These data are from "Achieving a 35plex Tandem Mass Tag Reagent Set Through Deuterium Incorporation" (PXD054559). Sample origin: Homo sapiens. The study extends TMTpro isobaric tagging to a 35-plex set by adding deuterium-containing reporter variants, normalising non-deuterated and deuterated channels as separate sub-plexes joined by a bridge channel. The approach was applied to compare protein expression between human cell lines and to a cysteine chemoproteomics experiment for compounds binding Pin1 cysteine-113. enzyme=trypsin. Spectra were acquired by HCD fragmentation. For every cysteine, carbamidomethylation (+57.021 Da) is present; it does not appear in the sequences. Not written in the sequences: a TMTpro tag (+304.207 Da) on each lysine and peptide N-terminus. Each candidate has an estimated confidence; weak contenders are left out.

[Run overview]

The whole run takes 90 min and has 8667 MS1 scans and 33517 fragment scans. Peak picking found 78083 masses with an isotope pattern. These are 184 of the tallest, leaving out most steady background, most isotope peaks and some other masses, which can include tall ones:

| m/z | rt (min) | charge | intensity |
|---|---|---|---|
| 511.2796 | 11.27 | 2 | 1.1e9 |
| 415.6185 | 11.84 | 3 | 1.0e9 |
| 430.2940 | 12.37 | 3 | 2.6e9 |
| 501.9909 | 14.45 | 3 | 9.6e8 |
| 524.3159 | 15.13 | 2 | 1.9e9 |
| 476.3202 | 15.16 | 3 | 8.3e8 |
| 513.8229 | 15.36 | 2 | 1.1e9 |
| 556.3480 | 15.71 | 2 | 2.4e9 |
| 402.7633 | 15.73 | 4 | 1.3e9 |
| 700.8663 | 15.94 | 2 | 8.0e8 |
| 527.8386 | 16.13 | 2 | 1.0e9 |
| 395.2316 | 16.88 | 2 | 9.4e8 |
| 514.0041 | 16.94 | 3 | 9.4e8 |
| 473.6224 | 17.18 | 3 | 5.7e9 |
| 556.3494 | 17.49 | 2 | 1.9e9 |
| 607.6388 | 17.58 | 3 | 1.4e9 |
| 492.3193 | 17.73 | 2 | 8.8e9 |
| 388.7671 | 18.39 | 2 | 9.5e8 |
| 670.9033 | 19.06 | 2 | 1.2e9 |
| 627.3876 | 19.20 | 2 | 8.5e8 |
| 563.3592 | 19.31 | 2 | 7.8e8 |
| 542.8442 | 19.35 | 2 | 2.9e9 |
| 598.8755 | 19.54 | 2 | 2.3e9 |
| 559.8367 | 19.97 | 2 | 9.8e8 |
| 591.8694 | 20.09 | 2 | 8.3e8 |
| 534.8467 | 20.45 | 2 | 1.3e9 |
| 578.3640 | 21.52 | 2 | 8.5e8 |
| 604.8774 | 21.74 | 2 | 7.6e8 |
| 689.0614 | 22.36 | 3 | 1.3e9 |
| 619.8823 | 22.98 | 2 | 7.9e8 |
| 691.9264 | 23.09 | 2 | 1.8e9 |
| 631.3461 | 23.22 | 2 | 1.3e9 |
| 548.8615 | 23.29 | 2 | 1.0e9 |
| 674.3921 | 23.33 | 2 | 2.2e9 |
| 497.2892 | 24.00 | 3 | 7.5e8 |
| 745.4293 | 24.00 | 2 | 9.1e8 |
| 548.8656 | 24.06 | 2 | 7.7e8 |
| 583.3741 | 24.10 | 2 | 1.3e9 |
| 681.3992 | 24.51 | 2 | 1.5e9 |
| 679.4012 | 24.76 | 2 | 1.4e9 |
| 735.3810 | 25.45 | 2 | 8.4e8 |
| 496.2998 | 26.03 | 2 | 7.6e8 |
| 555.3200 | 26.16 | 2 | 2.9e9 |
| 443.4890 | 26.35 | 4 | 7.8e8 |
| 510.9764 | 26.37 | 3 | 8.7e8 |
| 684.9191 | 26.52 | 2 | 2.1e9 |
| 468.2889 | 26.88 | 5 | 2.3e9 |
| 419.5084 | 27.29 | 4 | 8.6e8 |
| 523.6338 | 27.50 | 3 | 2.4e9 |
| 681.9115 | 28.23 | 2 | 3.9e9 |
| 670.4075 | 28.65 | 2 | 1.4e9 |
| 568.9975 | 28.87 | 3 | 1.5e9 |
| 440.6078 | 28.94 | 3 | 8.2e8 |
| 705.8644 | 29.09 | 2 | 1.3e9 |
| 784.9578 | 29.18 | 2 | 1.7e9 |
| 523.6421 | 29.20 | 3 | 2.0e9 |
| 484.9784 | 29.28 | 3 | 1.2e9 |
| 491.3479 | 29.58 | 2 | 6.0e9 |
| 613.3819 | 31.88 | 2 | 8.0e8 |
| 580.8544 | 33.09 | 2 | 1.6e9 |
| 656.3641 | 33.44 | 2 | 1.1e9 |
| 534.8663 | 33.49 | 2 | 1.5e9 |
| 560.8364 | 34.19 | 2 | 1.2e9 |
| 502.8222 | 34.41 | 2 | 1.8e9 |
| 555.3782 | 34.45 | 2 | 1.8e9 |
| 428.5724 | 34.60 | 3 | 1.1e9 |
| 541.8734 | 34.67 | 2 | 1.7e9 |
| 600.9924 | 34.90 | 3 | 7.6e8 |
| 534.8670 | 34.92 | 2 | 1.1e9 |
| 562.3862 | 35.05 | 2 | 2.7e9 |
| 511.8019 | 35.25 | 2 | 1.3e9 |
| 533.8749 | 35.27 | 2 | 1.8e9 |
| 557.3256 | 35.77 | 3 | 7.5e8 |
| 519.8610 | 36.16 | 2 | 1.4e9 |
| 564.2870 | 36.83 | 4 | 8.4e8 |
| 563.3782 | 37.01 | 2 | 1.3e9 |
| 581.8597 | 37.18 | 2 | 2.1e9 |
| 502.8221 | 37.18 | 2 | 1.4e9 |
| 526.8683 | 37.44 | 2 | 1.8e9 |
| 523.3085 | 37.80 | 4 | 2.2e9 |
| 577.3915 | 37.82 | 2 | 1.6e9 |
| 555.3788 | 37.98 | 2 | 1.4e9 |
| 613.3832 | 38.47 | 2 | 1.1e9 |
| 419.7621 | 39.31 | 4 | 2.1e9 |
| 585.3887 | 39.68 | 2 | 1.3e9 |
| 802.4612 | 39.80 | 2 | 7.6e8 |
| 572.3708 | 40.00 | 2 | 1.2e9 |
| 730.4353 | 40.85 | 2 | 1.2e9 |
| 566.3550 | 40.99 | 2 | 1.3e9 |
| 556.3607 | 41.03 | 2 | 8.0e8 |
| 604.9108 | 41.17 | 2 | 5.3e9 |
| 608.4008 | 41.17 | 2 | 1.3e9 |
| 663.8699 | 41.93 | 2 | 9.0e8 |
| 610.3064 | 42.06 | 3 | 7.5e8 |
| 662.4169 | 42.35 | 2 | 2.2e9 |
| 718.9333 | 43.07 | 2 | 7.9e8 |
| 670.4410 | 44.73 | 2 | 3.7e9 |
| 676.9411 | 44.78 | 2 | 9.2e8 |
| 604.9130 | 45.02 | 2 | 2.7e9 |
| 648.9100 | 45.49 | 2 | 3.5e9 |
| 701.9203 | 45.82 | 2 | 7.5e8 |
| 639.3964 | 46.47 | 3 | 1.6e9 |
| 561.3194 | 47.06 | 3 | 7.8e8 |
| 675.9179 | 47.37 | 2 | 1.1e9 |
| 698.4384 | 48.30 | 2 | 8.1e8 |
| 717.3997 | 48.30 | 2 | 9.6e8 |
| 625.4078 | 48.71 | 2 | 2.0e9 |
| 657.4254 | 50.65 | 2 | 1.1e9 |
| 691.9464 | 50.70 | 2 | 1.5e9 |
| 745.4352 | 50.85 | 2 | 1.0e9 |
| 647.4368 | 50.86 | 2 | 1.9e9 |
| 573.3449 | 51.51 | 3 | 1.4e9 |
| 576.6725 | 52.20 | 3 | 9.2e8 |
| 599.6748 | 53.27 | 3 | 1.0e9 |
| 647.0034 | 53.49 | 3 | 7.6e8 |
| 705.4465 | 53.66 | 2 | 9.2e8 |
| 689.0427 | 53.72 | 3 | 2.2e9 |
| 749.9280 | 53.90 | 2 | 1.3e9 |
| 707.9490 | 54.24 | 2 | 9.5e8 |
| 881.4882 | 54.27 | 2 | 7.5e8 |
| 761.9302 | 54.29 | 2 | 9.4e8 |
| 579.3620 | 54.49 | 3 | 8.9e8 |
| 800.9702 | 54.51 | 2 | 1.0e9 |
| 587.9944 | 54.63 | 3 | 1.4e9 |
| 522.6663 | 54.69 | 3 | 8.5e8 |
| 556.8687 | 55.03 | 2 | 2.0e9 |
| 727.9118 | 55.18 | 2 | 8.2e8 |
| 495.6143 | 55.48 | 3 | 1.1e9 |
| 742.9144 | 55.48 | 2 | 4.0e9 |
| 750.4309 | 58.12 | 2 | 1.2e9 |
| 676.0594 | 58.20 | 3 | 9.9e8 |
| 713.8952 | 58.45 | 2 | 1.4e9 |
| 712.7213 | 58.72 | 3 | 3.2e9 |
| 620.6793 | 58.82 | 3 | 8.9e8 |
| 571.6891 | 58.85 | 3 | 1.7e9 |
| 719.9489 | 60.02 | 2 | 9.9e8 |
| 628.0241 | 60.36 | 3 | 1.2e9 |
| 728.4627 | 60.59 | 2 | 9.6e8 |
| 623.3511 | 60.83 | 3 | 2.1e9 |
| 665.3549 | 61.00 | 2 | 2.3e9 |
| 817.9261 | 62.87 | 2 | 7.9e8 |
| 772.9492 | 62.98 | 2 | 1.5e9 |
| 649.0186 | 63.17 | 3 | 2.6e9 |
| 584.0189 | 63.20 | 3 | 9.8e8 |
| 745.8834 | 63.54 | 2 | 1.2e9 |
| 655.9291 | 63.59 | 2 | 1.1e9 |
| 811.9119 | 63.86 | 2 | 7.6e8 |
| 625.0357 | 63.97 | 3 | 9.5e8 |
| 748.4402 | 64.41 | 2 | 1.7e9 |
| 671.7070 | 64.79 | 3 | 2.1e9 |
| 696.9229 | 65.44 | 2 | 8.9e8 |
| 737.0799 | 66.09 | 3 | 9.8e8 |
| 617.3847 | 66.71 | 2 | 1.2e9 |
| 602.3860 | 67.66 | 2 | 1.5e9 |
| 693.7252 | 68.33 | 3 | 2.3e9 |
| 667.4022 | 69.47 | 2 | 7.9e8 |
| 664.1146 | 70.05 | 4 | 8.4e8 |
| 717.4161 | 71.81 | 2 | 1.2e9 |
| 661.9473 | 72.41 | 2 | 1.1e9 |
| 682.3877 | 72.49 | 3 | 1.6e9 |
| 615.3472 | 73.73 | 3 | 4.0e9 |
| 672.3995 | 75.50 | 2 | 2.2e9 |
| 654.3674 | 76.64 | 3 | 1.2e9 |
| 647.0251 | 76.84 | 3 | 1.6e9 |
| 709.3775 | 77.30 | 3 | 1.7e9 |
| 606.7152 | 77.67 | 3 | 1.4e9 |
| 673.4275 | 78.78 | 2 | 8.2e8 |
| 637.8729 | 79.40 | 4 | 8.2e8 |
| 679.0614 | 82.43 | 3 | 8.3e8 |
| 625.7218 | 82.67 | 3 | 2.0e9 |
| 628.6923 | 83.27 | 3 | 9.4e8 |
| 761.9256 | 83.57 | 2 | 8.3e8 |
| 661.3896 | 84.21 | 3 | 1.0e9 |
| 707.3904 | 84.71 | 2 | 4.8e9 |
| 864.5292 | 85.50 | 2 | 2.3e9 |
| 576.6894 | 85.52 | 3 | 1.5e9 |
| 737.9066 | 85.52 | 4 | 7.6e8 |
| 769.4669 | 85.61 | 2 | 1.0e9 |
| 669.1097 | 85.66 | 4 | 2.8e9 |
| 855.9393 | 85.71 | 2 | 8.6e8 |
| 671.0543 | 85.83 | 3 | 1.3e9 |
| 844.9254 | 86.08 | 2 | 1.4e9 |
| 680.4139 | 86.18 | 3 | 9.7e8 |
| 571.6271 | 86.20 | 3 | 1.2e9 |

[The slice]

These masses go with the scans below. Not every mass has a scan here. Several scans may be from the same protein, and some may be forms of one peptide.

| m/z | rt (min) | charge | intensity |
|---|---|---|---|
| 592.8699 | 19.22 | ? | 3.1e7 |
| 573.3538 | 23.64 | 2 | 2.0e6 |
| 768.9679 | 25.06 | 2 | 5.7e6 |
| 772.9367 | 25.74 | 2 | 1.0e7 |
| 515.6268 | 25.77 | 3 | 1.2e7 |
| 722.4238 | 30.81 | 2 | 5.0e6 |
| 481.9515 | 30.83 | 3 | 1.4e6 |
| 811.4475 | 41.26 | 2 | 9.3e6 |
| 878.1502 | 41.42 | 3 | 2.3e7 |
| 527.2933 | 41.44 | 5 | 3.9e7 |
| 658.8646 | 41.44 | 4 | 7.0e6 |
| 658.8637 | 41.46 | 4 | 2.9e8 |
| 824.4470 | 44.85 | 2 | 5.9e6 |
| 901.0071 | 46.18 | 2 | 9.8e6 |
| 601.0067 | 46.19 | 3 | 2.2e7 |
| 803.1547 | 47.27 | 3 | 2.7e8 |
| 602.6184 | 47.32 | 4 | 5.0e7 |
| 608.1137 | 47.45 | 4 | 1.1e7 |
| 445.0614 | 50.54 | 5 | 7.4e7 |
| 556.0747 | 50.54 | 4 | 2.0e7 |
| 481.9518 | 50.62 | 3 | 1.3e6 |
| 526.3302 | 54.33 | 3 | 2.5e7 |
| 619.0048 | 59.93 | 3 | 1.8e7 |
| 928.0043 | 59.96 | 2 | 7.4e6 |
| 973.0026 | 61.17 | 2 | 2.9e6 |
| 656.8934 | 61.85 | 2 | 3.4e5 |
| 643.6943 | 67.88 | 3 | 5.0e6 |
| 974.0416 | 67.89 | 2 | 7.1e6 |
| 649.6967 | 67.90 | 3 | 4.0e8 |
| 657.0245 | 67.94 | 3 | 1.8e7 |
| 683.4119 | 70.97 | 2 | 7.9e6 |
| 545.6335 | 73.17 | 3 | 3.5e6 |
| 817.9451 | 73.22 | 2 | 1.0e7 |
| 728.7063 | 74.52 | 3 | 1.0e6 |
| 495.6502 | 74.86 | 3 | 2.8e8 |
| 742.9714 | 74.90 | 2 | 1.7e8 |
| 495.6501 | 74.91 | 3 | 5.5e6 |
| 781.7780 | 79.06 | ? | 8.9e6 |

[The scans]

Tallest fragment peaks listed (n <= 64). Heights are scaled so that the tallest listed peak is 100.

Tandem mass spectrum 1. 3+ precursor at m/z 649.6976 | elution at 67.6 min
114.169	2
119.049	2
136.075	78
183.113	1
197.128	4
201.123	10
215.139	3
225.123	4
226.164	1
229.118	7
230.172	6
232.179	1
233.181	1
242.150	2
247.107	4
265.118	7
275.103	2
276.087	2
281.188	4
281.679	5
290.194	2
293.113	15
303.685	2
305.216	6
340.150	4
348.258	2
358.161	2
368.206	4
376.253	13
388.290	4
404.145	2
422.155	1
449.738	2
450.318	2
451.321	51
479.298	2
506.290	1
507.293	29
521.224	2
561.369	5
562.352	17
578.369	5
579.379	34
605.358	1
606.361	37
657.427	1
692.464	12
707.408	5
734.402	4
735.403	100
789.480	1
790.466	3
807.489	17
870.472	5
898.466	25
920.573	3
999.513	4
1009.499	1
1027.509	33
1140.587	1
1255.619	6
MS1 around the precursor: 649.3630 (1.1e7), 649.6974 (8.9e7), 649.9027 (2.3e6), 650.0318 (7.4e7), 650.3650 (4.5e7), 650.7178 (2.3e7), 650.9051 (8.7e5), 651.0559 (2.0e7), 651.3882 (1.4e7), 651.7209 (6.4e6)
Assigned peaks: 451.32 is y1, 226.16 is y1(2+), 579.38 is y2, 290.19 is y2(2+), 692.46 is y3, 807.49 is y4, 920.57 is y5, 376.25 is b1, 507.29 is b2, 606.36 is b3, 735.40 is b4, 898.47 is b5, 1027.51 is b6, 1140.59 is b7, 1255.62 is b8, 561.37 is y2-18, 562.35 is y2-17, 281.68 is y2-17(2+), 789.48 is y4-18, 790.47 is y4-17, 1009.50 is b6-18, 348.26 is a1, 479.30 is a2, 578.37 is a3, 707.41 is a4, 870.47 is a5, 999.51 is a6, 201.12 is internal-VE-28, 229.12 is internal-VE, 242.15 is internal-LQ, 265.12 is internal-EY-28, 275.10 is internal-EY-18, 293.11 is internal-EY, 340.15 is internal-EID-18, 358.16 is internal-EID, 404.15 is internal-EYE-18, 422.16 is internal-EYE, 521.22 is internal-VEYE, 136.08 is imm(Y), 305.22 is tag ion
Top hit: AMVEYEIDLQK (secure, 99%)

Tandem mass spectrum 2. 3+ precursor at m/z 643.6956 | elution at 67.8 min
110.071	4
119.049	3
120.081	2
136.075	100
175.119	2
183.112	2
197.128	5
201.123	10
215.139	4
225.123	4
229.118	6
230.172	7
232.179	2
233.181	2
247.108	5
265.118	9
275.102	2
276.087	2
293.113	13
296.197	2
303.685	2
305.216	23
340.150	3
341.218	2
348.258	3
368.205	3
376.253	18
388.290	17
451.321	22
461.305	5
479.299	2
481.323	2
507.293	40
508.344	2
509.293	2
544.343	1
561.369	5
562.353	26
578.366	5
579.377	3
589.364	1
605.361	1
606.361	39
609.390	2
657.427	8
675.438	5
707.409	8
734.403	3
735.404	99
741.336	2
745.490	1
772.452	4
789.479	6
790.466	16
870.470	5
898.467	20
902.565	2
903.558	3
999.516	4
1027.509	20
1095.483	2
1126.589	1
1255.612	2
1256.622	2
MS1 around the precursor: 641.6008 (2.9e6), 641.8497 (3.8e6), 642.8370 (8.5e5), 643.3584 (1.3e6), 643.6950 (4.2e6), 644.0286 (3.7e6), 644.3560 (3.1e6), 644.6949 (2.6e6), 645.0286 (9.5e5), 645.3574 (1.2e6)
Relative to scan 1, the neutral mass is about 18.01 Da lighter. Recurring here: scan 1's b1, b2, b3, b4, b5, b6, y1 and y2. Moved by the same mass: that scan's y4 to 789.48, y5 to 902.57.
Assigned peaks: 451.32 is y1, 579.38 is y2, 789.48 is y4, 902.57 is y5, 376.25 is b1, 507.29 is b2, 606.36 is b3, 735.40 is b4, 898.47 is b5, 1027.51 is b6, 561.37 is y2-18, 562.35 is y2-17, 675.44 is y3-17, 772.45 is y4-17, 348.26 is a1, 479.30 is a2, 578.37 is a3, 707.41 is a4, 870.47 is a5, 999.52 is a6, 201.12 is internal-VE-28, 229.12 is internal-VE, 265.12 is internal-EY-28, 275.10 is internal-EY-18, 293.11 is internal-EY, 340.15 is internal-EID[-18.0106], 136.08 is imm(Y), 305.22 is tag ion
Top hit: AMVEYEID[-18.0106]LQK (favoured, 80%)

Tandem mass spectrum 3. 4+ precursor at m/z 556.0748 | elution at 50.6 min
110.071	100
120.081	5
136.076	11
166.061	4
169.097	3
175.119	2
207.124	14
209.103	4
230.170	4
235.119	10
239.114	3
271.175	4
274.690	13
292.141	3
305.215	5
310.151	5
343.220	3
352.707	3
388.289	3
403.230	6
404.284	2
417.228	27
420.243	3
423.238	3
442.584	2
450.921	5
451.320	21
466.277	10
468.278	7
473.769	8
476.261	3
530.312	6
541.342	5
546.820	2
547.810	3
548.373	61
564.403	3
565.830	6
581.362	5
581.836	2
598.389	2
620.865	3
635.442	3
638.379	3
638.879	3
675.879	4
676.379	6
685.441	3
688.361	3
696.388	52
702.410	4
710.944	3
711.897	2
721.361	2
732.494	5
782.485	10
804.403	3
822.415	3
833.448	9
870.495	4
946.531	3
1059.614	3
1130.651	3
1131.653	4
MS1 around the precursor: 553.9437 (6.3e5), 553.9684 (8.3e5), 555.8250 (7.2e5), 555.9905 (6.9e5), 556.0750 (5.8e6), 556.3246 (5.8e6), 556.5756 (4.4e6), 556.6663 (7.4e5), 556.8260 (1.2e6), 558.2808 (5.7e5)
Assigned peaks: 451.32 is y1, 548.37 is y2, 274.69 is y2(2+), 343.22 is y3(2+), 782.49 is y4, 581.84 is y8(2+), 638.38 is y9(2+), 468.28 is b1, 581.36 is b2, 696.39 is b3, 833.45 is b4, 417.23 is b4(2+), 946.53 is b5, 473.77 is b5(2+), 1059.61 is b6, 530.31 is b6(2+), 1130.65 is b7, 565.83 is b7(2+), 423.24 is b8(3+), 675.88 is b9-18(2+), 169.10 is internal-AP, 207.12 is internal-PH-28, 209.10 is internal-AH, 235.12 is internal-PH, 239.11 is internal-HT, 292.14 is internal-AHT-18, 310.15 is internal-AHT, 110.07 is imm(H), 136.08 is imm(Y), 305.22 is tag ion, 638.88 is y9(2+) iso1, 676.38 is b9-18(2+) iso1, 1131.65 is b7 iso1
Top hit: YLDHLLAHTAPHPK (secure, 99%)

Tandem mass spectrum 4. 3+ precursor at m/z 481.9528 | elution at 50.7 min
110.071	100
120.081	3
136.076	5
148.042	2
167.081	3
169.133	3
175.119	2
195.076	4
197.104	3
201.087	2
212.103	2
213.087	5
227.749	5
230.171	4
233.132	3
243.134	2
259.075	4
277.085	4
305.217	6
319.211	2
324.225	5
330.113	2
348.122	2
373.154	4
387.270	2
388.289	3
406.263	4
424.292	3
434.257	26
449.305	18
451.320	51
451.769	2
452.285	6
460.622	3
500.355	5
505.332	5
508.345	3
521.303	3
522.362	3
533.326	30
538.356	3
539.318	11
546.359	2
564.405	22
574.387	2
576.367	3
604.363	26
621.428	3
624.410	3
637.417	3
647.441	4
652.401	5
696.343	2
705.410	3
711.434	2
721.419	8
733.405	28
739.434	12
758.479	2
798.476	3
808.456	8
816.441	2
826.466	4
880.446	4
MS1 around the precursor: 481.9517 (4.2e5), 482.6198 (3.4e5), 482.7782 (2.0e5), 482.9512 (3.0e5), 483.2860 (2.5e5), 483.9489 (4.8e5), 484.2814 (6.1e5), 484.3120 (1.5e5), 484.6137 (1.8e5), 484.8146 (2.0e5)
Assigned peaks: 451.32 is y1, 564.41 is y2, 711.43 is y3, 434.26 is b1, 533.33 is b2, 604.36 is b3, 733.41 is b4, 880.45 is b5, 647.44 is y3-64, 816.44 is b5-64, 406.26 is a1, 505.33 is a2, 576.37 is a3, 705.41 is a4, 460.62 is prec-64(3+), 330.11 is internal-AEM[+15.9949]-18, 348.12 is internal-AEM[+15.9949], 305.22 is tag ion
Top hit: EVAEM[+15.9949]LK (secure, 98%)

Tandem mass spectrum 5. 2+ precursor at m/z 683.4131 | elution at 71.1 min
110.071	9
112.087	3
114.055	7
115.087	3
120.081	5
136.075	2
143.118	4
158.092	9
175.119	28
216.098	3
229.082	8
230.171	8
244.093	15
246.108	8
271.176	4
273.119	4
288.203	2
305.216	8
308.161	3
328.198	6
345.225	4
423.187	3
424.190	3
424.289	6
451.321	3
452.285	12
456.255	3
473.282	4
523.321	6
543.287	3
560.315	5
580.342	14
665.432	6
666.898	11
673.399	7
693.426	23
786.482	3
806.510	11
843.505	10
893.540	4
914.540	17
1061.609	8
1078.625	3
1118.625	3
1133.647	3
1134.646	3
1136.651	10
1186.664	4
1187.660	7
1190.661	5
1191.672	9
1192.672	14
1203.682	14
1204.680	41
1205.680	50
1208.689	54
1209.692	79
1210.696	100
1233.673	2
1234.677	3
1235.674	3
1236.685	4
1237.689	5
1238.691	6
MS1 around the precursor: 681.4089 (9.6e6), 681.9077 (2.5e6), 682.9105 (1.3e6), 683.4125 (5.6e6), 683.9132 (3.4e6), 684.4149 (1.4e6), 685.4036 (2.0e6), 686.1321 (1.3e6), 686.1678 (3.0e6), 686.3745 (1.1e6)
Assigned peaks: 175.12 is y1, 288.20 is y2, 345.23 is y3, 473.28 is y4, 560.32 is y5, 673.40 is y6, 786.48 is y7, 843.51 is y8, 914.54 is y9, 452.29 is b1, 523.32 is b2, 580.34 is b3, 693.43 is b4, 806.51 is b5, 893.54 is b6, 1078.63 is b8, 158.09 is y1-17, 271.18 is y2-17, 328.20 is y3-17, 456.26 is y4-17, 543.29 is y5-17, 424.29 is a1, 665.43 is a4, 273.12 is internal-SQG, 112.09 is imm(R-17), 120.08 is imm(F), 305.22 is tag ion
Top hit: FAGILSQGLR (secure, 99%)

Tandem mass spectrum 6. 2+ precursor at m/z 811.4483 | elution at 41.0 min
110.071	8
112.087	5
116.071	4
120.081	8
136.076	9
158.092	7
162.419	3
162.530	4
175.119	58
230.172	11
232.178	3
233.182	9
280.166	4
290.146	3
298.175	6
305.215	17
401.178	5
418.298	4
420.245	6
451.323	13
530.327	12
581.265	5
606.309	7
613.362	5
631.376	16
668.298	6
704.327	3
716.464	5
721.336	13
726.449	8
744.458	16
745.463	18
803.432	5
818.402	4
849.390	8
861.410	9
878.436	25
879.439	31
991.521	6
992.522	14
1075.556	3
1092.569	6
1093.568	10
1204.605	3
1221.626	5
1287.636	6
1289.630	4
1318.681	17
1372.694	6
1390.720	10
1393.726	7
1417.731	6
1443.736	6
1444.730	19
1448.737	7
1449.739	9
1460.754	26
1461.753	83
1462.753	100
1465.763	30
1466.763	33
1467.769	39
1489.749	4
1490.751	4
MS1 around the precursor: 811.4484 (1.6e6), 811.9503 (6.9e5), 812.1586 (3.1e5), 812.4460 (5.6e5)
Assigned peaks: 175.12 is y1, 290.15 is y2, 581.27 is y4, 668.30 is y5, 878.44 is y7, 991.52 is y8, 1092.57 is y9, 530.33 is b2, 631.38 is b3, 744.46 is b4, 158.09 is y1-17, 401.18 is y3-17, 861.41 is y7-17, 613.36 is b3-18, 726.45 is b4-18, 716.46 is a4, 280.17 is internal-PLS-18, 298.18 is internal-PLS, 704.33 is internal-PLSYQD, 112.09 is imm(R-17), 136.08 is imm(Y), 305.22 is tag ion
Top hit: PQTLPLSYQDR (secure, 99%)

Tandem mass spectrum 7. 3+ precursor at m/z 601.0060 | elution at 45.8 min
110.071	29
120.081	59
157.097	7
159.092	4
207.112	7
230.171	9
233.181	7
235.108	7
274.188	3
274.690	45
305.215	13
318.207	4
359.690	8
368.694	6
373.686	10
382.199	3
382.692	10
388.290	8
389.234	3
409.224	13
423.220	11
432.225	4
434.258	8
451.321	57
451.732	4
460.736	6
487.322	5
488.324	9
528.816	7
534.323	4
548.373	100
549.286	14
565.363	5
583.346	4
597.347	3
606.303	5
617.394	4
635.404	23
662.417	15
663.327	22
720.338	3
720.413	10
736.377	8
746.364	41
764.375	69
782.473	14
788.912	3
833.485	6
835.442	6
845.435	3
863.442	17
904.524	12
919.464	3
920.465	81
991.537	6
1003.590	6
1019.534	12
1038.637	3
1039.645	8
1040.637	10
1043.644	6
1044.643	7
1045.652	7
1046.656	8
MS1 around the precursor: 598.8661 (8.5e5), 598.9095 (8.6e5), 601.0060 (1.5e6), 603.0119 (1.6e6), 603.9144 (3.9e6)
Assigned peaks: 451.32 is y1, 548.37 is y2, 274.69 is y2(2+), 635.40 is y3, 318.21 is y3(2+), 782.47 is y4, 434.26 is b1, 549.29 is b2, 606.30 is b3, 663.33 is b4, 764.38 is b5, 863.44 is b6, 920.47 is b7, 1019.53 is b8, 617.39 is y3-18, 746.36 is b5-18, 845.44 is b6-18, 736.38 is a5, 991.54 is a8, 157.10 is internal-VG, 207.11 is internal-FS-28, 235.11 is internal-FS, 120.08 is imm(F), 305.22 is tag ion
Top hit: EDGGTVGVFSPK (secure, 99%)

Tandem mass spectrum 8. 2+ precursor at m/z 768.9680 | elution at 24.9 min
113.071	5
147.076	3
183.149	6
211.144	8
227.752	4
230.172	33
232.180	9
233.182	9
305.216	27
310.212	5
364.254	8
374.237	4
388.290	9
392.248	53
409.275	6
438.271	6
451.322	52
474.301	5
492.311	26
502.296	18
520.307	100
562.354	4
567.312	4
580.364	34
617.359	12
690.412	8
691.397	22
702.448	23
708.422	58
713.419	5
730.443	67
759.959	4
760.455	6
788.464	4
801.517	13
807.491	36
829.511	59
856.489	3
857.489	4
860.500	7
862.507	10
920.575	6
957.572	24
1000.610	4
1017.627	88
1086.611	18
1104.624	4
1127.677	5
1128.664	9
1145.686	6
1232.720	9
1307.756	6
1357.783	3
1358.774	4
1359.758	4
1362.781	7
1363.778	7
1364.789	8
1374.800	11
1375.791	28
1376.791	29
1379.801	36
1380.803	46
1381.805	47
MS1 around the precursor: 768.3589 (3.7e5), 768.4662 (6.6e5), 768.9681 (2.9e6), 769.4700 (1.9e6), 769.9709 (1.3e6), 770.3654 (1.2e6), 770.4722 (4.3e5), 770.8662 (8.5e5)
Assigned peaks: 451.32 is y1, 580.36 is y2, 708.42 is y3, 807.49 is y4, 920.58 is y5, 1017.63 is y6, 1145.69 is y7, 392.25 is b1, 520.31 is b2, 617.36 is b3, 730.44 is b4, 829.51 is b5, 957.57 is b6, 1086.61 is b7, 562.35 is y2-18, 690.41 is y3-18, 691.40 is y3-17, 1000.61 is y6-17, 1127.68 is y7-18, 1128.66 is y7-17, 502.30 is b2-18, 713.42 is b4-17, 364.25 is a1, 492.31 is a2, 702.45 is a4, 801.52 is a5, 759.96 is prec-18(2+), 760.46 is prec-17(2+), 183.15 is internal-PL-28, 211.14 is internal-PL, 310.21 is internal-PLV, 438.27 is internal-QPLV, 567.31 is internal-PLVQE, 305.22 is tag ion
Top hit: SQPLVQEK (secure, 99%)

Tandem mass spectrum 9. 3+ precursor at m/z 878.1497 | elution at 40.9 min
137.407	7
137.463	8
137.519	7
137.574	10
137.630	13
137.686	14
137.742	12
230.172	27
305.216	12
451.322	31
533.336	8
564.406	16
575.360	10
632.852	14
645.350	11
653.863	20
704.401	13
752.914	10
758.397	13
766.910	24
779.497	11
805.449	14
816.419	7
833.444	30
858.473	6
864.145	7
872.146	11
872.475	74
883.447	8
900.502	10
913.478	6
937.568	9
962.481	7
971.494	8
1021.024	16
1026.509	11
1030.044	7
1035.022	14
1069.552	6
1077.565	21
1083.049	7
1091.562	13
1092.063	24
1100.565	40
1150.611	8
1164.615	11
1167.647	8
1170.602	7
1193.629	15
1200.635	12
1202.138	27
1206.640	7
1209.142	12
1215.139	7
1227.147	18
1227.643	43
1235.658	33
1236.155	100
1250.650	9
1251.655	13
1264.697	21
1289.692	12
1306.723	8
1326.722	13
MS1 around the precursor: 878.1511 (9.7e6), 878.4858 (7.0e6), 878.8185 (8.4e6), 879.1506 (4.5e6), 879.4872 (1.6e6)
Assigned peaks: 451.32 is y1, 564.41 is y2, 779.50 is y4, 937.57 is y6, 1326.72 is y9, 900.50 is y13(2+), 575.36 is b2, 704.40 is b3, 833.44 is b4, 1150.61 is b7, 1306.72 is b8, 653.86 is b8(2+), 766.91 is b10(2+), 1035.02 is b15(2+), 1091.56 is b16(2+), 1021.02 is y15-17(2+), 816.42 is b4-17, 1289.69 is b8-17, 645.35 is b8-17(2+), 758.40 is b10-17(2+), 883.45 is b12-17(2+), 962.48 is b14-17(2+), 1026.51 is b15-17(2+), 1083.05 is b16-17(2+), 805.45 is a4, 872.15 is prec-18(3+), 872.48 is prec-17(3+), 305.22 is tag ion, 1092.06 is b16(2+) iso1
Top hit: NREELGFRPEYSASQLK (secure, 99%)

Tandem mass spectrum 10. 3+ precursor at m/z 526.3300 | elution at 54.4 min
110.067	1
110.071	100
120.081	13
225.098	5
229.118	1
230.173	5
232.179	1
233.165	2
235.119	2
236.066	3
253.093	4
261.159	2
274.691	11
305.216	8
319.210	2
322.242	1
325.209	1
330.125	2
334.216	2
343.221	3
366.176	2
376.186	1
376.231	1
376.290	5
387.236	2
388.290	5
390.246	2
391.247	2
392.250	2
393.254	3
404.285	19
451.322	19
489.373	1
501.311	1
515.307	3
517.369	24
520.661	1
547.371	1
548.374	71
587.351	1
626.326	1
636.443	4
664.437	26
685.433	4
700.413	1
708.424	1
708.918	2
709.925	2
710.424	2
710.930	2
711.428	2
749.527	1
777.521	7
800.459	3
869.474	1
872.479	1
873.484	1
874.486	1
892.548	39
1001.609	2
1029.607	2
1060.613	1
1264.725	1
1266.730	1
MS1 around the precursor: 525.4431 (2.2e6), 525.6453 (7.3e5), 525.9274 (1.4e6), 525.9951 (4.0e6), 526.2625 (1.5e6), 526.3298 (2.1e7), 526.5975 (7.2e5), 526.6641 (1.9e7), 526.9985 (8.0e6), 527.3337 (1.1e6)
Assigned peaks: 451.32 is y1, 548.37 is y2, 274.69 is y2(2+), 685.43 is y3, 343.22 is y3(2+), 800.46 is y4, 1060.61 is y6, 587.35 is y7(2+), 404.29 is b1, 517.37 is b2, 664.44 is b3, 777.52 is b4, 892.55 is b5, 1029.61 is b6, 515.31 is b6(2+), 376.29 is a1, 489.37 is a2, 636.44 is a3, 749.53 is a4, 1001.61 is a6, 225.10 is internal-DH-28, 229.12 is internal-LD, 233.17 is internal-LF-28, 235.12 is internal-HP, 253.09 is internal-DH, 261.16 is internal-LF, 366.18 is internal-LDH, 376.19 is internal-FLD, 110.07 is imm(H), 120.08 is imm(F), 305.22 is tag ion
Top hit: VLFLDHPK (secure, 99%)

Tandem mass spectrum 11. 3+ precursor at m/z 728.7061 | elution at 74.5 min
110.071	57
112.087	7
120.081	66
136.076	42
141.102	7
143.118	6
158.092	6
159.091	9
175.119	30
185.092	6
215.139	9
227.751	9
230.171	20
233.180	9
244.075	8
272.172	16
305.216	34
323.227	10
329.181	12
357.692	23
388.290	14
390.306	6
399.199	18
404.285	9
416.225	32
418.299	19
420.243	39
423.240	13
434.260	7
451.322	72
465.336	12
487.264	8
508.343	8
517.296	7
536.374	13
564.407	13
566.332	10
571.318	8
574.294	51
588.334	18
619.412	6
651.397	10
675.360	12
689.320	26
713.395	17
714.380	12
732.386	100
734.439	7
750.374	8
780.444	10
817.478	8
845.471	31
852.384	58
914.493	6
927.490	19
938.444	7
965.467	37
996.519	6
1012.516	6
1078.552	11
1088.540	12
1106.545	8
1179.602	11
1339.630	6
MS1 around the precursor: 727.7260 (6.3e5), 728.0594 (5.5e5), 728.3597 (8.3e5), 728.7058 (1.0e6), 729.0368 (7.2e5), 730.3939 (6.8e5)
Assigned peaks: 175.12 is y1, 416.23 is y4, 487.26 is y5, 574.29 is y6, 689.32 is y7, 852.38 is y8, 965.47 is y9, 1078.55 is y10, 1179.60 is y11, 1339.63 is y12, 420.24 is b1, 517.30 is b2, 588.33 is b3, 675.36 is b4, 732.39 is b5, 845.47 is b6, 1106.55 is b8, 158.09 is y1-17, 399.20 is y4-17, 714.38 is b5-18, 1088.54 is b8-18, 817.48 is a6, 185.09 is internal-PS, 215.14 is internal-TL, 329.18 is internal-ASGI, 112.09 is imm(R-17), 136.08 is imm(Y), 305.22 is tag ion
Top hit: DPASGICTLLYDSAPSGR (secure, 99%)

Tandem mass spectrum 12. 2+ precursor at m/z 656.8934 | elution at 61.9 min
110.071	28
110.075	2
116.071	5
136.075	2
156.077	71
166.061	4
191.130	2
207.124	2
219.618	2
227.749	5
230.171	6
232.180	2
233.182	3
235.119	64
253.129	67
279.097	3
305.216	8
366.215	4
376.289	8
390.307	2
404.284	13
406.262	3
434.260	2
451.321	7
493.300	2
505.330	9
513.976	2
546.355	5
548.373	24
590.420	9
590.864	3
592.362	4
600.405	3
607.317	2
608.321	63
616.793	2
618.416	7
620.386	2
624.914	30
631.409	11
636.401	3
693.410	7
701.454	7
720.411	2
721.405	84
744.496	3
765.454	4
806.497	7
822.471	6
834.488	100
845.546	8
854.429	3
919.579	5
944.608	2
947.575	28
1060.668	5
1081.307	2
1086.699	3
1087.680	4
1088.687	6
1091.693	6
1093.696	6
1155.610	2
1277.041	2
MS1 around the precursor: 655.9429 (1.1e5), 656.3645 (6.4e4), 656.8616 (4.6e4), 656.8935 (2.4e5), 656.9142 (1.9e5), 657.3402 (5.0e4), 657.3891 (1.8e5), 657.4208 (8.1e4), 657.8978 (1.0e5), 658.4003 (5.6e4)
Assigned peaks: 156.08 is y1, 253.13 is y2, 366.22 is y3, 406.26 is b1, 608.32 is b3, 721.41 is b4, 834.49 is b5, 947.58 is b6, 235.12 is y2-18, 693.41 is a4, 806.50 is a5, 919.58 is a6, 110.07 is imm(H), 305.22 is tag ion
Top hit: TSDIIILPH (secure, 99%)

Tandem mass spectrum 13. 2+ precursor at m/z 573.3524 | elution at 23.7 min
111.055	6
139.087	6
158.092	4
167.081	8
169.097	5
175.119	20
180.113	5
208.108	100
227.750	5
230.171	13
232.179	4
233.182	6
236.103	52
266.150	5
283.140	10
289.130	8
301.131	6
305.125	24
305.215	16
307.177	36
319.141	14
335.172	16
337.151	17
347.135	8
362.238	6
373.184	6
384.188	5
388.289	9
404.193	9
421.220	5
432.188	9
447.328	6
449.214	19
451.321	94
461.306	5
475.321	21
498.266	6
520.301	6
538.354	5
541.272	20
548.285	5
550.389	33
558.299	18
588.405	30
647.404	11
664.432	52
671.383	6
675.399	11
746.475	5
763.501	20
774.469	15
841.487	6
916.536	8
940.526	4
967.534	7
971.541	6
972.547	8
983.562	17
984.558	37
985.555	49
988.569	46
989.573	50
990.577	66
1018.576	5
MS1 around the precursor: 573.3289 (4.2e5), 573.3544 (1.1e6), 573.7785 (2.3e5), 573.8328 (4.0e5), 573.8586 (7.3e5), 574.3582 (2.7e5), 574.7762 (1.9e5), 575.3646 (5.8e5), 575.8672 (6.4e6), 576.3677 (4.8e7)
Assigned peaks: 175.12 is y1, 558.30 is y5, 671.38 is y6, 362.24 is b1, 475.32 is b2, 588.41 is b3, 158.09 is y1-17, 373.18 is y3-17, 541.27 is y5-17, 447.33 is a2, 305.22 is tag ion
Top hit: GIIPANTR (probable, 90%)

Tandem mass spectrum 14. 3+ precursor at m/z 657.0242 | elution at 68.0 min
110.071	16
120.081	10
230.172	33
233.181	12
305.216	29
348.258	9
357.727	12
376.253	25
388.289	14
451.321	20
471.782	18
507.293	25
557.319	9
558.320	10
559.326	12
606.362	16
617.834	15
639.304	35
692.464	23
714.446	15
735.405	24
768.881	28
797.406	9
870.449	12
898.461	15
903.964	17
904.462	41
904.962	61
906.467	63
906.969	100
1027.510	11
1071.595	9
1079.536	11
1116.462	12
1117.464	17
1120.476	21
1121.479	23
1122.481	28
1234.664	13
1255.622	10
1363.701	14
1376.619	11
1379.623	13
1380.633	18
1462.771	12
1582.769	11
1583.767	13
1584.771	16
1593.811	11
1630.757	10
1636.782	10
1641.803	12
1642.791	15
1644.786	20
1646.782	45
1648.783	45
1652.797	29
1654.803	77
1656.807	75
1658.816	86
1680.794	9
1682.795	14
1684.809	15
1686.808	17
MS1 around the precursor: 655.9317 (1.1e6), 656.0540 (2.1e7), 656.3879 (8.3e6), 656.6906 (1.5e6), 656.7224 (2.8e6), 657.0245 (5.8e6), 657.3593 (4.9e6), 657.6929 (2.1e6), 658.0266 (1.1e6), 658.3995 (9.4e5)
Assigned peaks: no ion series assigned
Top hit: unidentified

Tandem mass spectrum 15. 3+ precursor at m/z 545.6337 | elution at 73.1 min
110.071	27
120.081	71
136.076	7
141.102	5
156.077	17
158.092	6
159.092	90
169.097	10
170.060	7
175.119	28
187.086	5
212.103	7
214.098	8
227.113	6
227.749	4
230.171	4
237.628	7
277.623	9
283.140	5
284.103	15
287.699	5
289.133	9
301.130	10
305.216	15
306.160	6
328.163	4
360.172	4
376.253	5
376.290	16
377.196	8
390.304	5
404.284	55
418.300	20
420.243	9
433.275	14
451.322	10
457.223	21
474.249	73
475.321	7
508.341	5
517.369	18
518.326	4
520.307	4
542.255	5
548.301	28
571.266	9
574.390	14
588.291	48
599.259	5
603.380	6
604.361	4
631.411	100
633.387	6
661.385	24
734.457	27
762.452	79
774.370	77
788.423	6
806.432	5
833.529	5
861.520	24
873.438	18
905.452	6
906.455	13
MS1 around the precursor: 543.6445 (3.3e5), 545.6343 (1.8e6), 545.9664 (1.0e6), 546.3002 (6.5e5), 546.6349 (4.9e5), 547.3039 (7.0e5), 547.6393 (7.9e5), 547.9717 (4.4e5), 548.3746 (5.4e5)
Assigned peaks: 175.12 is y1, 306.16 is y2, 377.20 is y3, 474.25 is y4, 237.63 is y4(2+), 588.29 is y5, 774.37 is y6, 873.44 is y7, 404.28 is b1, 517.37 is b2, 574.39 is b3, 631.41 is b4, 762.45 is b5, 861.52 is b6, 158.09 is y1-17, 289.13 is y2-17, 360.17 is y3-17, 457.22 is y4-17, 571.27 is y5-17, 376.29 is a1, 734.46 is a5, 833.53 is a6, 141.10 is internal-PA-28, 169.10 is internal-PA, 212.10 is internal-NP, 283.14 is internal-NPA, 301.13 is internal-WN, 159.09 is imm(W), 305.22 is tag ion
Top hit: VIGGMVWNPAMR (secure, 99%)

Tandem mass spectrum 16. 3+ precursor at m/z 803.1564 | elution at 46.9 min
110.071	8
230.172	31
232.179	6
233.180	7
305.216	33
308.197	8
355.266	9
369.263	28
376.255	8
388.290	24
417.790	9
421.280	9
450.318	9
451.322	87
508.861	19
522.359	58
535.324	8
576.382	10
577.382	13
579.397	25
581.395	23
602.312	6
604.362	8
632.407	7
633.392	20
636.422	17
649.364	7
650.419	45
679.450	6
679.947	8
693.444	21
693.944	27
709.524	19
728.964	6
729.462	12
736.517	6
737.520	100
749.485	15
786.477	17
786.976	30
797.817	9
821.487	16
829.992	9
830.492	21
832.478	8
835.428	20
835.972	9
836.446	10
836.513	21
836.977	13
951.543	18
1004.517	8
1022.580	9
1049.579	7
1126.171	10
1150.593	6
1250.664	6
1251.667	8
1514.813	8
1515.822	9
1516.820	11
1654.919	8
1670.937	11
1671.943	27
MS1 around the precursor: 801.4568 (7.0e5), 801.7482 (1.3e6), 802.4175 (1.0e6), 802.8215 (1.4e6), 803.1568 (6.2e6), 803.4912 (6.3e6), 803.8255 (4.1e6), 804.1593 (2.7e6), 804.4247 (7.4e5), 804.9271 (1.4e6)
Assigned peaks: 451.32 is y1, 522.36 is y2, 650.42 is y3, 749.49 is y4, 836.51 is y5, 951.54 is y6, 1022.58 is y7, 1250.66 is y9, 1670.94 is y13, 835.97 is y13(2+), 737.52 is b1, 369.26 is b1(2+), 417.79 is b2(2+), 579.40 is b5(2+), 636.42 is b6(2+), 693.44 is b7(2+), 728.96 is b8(2+), 786.48 is b9(2+), 829.99 is b10(2+), 632.41 is y3-18, 633.39 is y3-17, 821.49 is b10-17(2+), 709.52 is a1, 308.20 is internal-PPL, 421.28 is internal-PPLL, 535.32 is internal-PPLLN, 649.36 is internal-PPLLNN, 305.22 is tag ion, 693.94 is b7(2+) iso1, 786.98 is b9(2+) iso1, 1251.67 is y9 iso1
Top hit: KPPLLNNADSVQAK (secure, 99%)

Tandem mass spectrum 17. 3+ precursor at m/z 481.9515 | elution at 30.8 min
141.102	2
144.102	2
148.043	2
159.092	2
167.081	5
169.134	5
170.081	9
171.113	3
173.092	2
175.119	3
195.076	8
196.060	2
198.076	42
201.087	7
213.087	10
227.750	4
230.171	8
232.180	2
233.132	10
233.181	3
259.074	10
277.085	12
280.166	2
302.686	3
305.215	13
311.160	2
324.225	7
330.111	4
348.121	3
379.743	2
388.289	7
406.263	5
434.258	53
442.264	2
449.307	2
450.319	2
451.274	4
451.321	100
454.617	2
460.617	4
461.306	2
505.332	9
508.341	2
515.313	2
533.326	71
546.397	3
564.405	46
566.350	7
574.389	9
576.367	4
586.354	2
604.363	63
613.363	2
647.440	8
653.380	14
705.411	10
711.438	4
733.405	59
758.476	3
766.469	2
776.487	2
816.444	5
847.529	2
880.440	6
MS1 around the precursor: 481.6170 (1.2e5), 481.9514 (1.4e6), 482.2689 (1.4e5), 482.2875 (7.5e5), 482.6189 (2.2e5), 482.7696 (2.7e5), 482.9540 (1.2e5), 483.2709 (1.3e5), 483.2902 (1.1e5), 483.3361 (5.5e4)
The same precursor as scan 4, but 20 min earlier. Shared peaks include that scan's b1, b2, b3, b4, b5, y1, y2 and y3.
Assigned peaks: 451.32 is y1, 564.41 is y2, 711.44 is y3, 434.26 is b1, 533.33 is b2, 604.36 is b3, 733.41 is b4, 880.44 is b5, 546.40 is y2-18, 647.44 is y3-64, 776.49 is y4-64, 515.31 is b2-18, 586.35 is b3-18, 816.44 is b5-64, 406.26 is a1, 505.33 is a2, 576.37 is a3, 705.41 is a4, 460.62 is prec-64(3+), 171.11 is internal-VA, 173.09 is internal-AE-28, 201.09 is internal-AE, 259.07 is internal-EM[+15.9949]-18, 277.09 is internal-EM[+15.9949], 330.11 is internal-AEM[+15.9949]-18, 348.12 is internal-AEM[+15.9949], 305.22 is tag ion
Top hit: EVAEM[+15.9949]LK (secure, 99%)

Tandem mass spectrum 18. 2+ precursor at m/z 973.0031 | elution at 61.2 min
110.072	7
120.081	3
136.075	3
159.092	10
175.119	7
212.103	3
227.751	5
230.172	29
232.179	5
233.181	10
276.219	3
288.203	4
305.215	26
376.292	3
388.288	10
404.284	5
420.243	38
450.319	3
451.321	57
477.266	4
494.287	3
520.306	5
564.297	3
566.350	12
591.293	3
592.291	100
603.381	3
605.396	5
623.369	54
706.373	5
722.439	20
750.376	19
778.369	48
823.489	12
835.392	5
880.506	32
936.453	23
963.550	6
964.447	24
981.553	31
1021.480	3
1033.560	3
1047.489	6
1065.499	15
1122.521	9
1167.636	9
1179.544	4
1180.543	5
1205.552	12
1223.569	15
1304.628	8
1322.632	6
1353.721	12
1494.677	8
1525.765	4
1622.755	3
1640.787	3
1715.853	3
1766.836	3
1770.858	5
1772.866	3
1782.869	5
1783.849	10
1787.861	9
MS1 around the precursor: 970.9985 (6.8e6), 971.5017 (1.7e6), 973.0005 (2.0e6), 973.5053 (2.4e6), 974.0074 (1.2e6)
Assigned peaks: 451.32 is y1, 566.35 is y2, 623.37 is y3, 722.44 is y4, 823.49 is y5, 880.51 is y6, 981.55 is y7, 1167.64 is y8, 1353.72 is y9, 1525.77 is y11, 420.24 is b1, 477.27 is b2, 592.29 is b3, 778.37 is b4, 964.45 is b5, 1065.50 is b6, 1122.52 is b7, 1223.57 is b8, 1322.63 is b9, 1494.68 is b11, 963.55 is y7-18, 1047.49 is b6-18, 1205.55 is b8-18, 1304.63 is b9-18, 564.30 is a3, 750.38 is a4, 936.45 is a5, 159.09 is imm(W), 305.22 is tag ion
Top hit: DGDWWTGTVGDK (secure, 99%)

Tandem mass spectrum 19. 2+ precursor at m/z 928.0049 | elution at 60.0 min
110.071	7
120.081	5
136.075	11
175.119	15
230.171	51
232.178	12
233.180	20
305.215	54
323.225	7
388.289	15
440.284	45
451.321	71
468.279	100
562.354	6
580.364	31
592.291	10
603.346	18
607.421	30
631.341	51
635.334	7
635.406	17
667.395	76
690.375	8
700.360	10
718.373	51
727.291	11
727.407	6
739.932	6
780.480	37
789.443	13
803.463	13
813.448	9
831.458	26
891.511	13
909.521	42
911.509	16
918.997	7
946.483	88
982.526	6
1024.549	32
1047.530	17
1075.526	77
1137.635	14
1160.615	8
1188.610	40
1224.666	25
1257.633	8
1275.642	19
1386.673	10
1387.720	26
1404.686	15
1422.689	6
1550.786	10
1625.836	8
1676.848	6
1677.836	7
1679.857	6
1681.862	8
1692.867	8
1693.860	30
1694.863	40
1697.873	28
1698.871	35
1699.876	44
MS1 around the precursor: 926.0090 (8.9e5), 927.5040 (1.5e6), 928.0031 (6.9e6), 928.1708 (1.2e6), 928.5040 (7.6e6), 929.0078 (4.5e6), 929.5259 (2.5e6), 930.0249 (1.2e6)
Assigned peaks: 451.32 is y1, 580.36 is y2, 667.40 is y3, 780.48 is y4, 909.52 is y5, 1024.55 is y6, 1137.64 is y7, 1224.67 is y8, 1387.72 is y9, 468.28 is b1, 631.34 is b2, 718.37 is b3, 831.46 is b4, 946.48 is b5, 1075.53 is b6, 1188.61 is b7, 1275.64 is b8, 1404.69 is b9, 562.35 is y2-18, 891.51 is y5-18, 700.36 is b3-18, 813.45 is b4-18, 1257.63 is b8-18, 1386.67 is b9-18, 440.28 is a1, 603.35 is a2, 690.38 is a3, 803.46 is a4, 1047.53 is a6, 1160.62 is a7, 919.00 is prec-18(2+), 136.08 is imm(Y), 305.22 is tag ion
Top hit: YYSLDELSEK (secure, 99%)

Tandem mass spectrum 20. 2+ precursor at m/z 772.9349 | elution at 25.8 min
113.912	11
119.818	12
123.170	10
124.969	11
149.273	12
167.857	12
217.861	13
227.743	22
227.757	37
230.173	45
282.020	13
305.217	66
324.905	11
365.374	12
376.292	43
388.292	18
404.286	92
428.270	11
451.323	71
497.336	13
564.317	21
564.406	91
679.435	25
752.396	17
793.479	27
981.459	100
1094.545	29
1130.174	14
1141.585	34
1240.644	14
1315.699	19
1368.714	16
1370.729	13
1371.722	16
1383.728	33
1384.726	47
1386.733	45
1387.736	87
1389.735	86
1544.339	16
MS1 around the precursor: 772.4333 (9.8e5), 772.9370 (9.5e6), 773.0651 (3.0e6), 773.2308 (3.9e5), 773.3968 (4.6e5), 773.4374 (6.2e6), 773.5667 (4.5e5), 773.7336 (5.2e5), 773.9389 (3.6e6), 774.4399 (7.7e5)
Assigned peaks: 451.32 is y1, 564.41 is y2, 679.44 is y3, 793.48 is y4, 1141.59 is y7, 404.29 is b1, 564.32 is b2, 752.40 is b4, 981.46 is b6, 1094.55 is b7, 376.29 is a1, 305.22 is tag ion
Top hit: VCSTNDLK (secure, 99%)

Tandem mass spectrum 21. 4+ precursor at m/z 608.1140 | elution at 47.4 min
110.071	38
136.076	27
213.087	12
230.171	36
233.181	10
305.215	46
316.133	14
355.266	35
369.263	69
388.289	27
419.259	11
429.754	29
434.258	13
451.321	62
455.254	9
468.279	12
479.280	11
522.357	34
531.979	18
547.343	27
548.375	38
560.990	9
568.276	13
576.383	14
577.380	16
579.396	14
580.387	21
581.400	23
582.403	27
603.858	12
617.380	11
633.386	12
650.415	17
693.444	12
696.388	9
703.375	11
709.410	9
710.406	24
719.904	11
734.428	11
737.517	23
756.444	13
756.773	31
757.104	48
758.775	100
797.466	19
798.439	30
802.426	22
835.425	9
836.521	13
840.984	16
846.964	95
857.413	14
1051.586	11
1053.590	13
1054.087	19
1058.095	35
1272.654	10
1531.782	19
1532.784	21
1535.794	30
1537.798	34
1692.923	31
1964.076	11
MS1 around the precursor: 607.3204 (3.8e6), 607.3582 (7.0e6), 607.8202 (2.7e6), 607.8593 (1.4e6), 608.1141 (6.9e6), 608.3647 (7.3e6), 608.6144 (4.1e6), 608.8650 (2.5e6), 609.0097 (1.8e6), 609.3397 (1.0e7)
Compared with scan 16, this peptide measures about 21.98 Da heavier. The peaks in common include that scan's b1, b1(2+), b5(2+), b7(2+), y1, y2, y3 and y5. Moved by the same mass, divided by the ion's charge: scan 16's b9(2+) to 797.47, b10(2+) to 840.98, y9 to 1272.65, y13 to 1692.92, y13(2+) to 846.96.
Assigned peaks: 451.32 is y1, 522.36 is y2, 650.42 is y3, 836.52 is y5, 1272.65 is y9, 798.44 is y12(2+), 1692.92 is y13, 846.96 is y13(2+), 737.52 is b1, 369.26 is b1(2+), 579.40 is b5(2+), 693.44 is b7(2+), 797.47 is b9(2+), 840.98 is b10(2+), 633.39 is y3-17, 603.86 is prec-17(4+), 305.22 is tag ion
Top hit: KPPLLNNADSVQAK with a sodium ion in place of a proton (+21.982 Da) (unlocalised) (probable, 90%)

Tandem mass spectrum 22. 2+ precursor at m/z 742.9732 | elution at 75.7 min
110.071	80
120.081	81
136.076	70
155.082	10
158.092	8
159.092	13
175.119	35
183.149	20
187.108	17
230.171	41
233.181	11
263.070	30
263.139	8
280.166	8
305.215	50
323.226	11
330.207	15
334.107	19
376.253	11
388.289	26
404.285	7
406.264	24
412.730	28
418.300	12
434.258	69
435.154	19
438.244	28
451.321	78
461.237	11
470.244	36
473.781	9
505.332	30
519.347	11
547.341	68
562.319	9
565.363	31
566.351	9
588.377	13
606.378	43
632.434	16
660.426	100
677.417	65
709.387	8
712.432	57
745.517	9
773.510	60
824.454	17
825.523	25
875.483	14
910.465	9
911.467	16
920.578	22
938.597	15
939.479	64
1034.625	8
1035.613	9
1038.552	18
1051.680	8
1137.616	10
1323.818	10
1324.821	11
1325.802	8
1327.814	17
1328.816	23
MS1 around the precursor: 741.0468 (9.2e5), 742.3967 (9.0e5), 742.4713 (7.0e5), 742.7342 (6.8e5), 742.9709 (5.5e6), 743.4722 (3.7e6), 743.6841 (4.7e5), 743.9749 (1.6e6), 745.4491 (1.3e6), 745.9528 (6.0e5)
Assigned peaks: 451.32 is y1, 565.36 is y2, 712.43 is y3, 825.52 is y4, 938.60 is y5, 1051.68 is y6, 434.26 is b1, 547.34 is b2, 660.43 is b3, 773.51 is b4, 920.58 is b5, 1034.63 is b6, 406.26 is a1, 519.35 is a2, 632.43 is a3, 745.52 is a4, 120.08 is imm(F), 305.22 is tag ion
Top hit: ELLIFNK (secure, 99%)

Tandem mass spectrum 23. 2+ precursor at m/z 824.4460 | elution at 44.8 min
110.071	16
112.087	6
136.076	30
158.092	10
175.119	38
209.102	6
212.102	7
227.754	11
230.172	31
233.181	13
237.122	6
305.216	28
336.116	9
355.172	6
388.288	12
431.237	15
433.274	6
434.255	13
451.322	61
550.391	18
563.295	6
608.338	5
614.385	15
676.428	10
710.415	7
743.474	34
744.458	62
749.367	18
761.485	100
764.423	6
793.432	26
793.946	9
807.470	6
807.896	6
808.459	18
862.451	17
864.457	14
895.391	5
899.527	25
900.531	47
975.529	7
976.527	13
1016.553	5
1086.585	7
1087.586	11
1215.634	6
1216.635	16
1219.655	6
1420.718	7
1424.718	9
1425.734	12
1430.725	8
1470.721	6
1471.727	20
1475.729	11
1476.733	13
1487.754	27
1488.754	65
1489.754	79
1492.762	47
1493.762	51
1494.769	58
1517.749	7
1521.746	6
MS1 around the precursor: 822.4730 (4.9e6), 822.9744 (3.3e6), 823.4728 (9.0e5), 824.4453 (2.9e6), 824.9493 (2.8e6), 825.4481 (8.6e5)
Assigned peaks: 175.12 is y1, 431.24 is y3, 899.53 is y7, 434.26 is b1, 563.30 is b2, 749.37 is b4, 862.45 is b5, 975.53 is b6, 158.09 is y1-17, 112.09 is imm(R-17), 305.22 is tag ion
Top hit: EEADLLLEQQR (probable, 90%)

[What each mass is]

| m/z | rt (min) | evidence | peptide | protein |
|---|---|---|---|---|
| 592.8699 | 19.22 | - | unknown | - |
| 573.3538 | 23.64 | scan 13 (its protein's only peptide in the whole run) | GIIPANTR | BBS2 (rests on one peptide) |
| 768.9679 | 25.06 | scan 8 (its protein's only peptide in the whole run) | SQPLVQEK | WASHC2C (or a close relative) (rests on one peptide) |
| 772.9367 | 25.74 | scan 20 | VCSTNDLK | PARP1 |
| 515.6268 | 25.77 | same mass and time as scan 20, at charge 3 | VCSTNDLK | PARP1 |
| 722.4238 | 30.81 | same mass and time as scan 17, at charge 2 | EVAEM[+15.9949]LK | REXO4 |
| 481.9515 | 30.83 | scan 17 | EVAEM[+15.9949]LK | REXO4 |
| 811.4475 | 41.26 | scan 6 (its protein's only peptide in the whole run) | PQTLPLSYQDR | TUBGCP3 (rests on one peptide) |
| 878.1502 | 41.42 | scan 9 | NREELGFRPEYSASQLK | PARP1 |
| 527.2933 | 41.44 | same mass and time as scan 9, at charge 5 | NREELGFRPEYSASQLK | PARP1 |
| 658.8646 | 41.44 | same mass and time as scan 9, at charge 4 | NREELGFRPEYSASQLK | PARP1 |
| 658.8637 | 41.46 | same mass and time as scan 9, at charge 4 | NREELGFRPEYSASQLK | PARP1 |
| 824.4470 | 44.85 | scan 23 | EEADLLLEQQR | KIF1C (or a close relative) |
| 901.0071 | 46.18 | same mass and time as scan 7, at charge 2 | EDGGTVGVFSPK | KIF1C |
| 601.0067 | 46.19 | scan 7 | EDGGTVGVFSPK | KIF1C |
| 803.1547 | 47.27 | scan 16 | KPPLLNNADSVQAK | PARP1 |
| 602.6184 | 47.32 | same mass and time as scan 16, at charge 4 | KPPLLNNADSVQAK | PARP1 |
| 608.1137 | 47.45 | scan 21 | KPPLLNNADSVQAK with a sodium ion in place of a proton (+21.982 Da); the site is not settled | PARP1 |
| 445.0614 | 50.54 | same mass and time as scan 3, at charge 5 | YLDHLLAHTAPHPK | PHKA1 |
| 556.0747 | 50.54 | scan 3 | YLDHLLAHTAPHPK | PHKA1 |
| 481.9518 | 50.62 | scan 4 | EVAEM[+15.9949]LK | REXO4 |
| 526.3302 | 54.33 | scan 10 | VLFLDHPK | REXO4 |
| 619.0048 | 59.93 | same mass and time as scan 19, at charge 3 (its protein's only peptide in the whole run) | YYSLDELSEK | CPPED1 (rests on one peptide) |
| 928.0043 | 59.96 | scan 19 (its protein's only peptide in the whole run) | YYSLDELSEK | CPPED1 (rests on one peptide) |
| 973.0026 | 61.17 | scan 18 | DGDWWTGTVGDK | ITSN1 |
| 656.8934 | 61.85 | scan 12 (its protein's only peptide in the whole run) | TSDIIILPH | CNNM2 (rests on one peptide) |
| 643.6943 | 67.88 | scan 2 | AMVEYEID[-18.0106]LQK (uncertain) | PARP1, if the peptide is right |
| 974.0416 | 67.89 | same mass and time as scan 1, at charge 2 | AMVEYEIDLQK | PARP1 |
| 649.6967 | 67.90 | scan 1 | AMVEYEIDLQK | PARP1 |
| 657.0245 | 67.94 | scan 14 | unknown | - |
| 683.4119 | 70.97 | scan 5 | FAGILSQGLR | PARP1 |
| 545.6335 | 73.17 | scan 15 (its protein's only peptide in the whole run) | VIGGMVWNPAMR | PTPN3 (rests on one peptide) |
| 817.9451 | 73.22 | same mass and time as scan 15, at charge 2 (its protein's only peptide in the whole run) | VIGGMVWNPAMR | PTPN3 (rests on one peptide) |
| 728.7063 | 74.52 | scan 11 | DPASGICTLLYDSAPSGR | PHKA1 |
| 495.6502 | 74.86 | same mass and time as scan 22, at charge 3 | ELLIFNK | PARP1 |
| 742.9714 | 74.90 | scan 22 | ELLIFNK | PARP1 |
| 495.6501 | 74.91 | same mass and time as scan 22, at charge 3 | ELLIFNK | PARP1 |
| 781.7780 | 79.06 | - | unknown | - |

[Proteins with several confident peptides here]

- Scans 1, 5, 9, 16, 20, 21 and 22: 6 peptides of Poly [ADP-ribose] polymerase 1 (PARP1, P09874). These scans cover residues 166-182, 255-269, 685-695, 748-761 and 869-878 of its 1014 residues. Scan 2 may belong here too.
- Scans 3 and 11: 2 peptides of Phosphorylase b kinase regulatory subunit alpha, skeletal muscle isoform (PHKA1, P46020). These scans cover residues 663-676 and 1179-1196 of its 1223 residues.
- Scans 4, 10 and 17: 2 peptides of RNA exonuclease 4 (REXO4, Q9GZR2). These scans cover residues 313-319 and 334-341 of its 422 residues.
- Scans 7 and 23: 2 peptides of Kinesin-like protein KIF1C (KIF1C, O43896). These scans cover residues 485-496 and 659-669 of its 1103 residues. 1 of the peptides could also come from a close relative.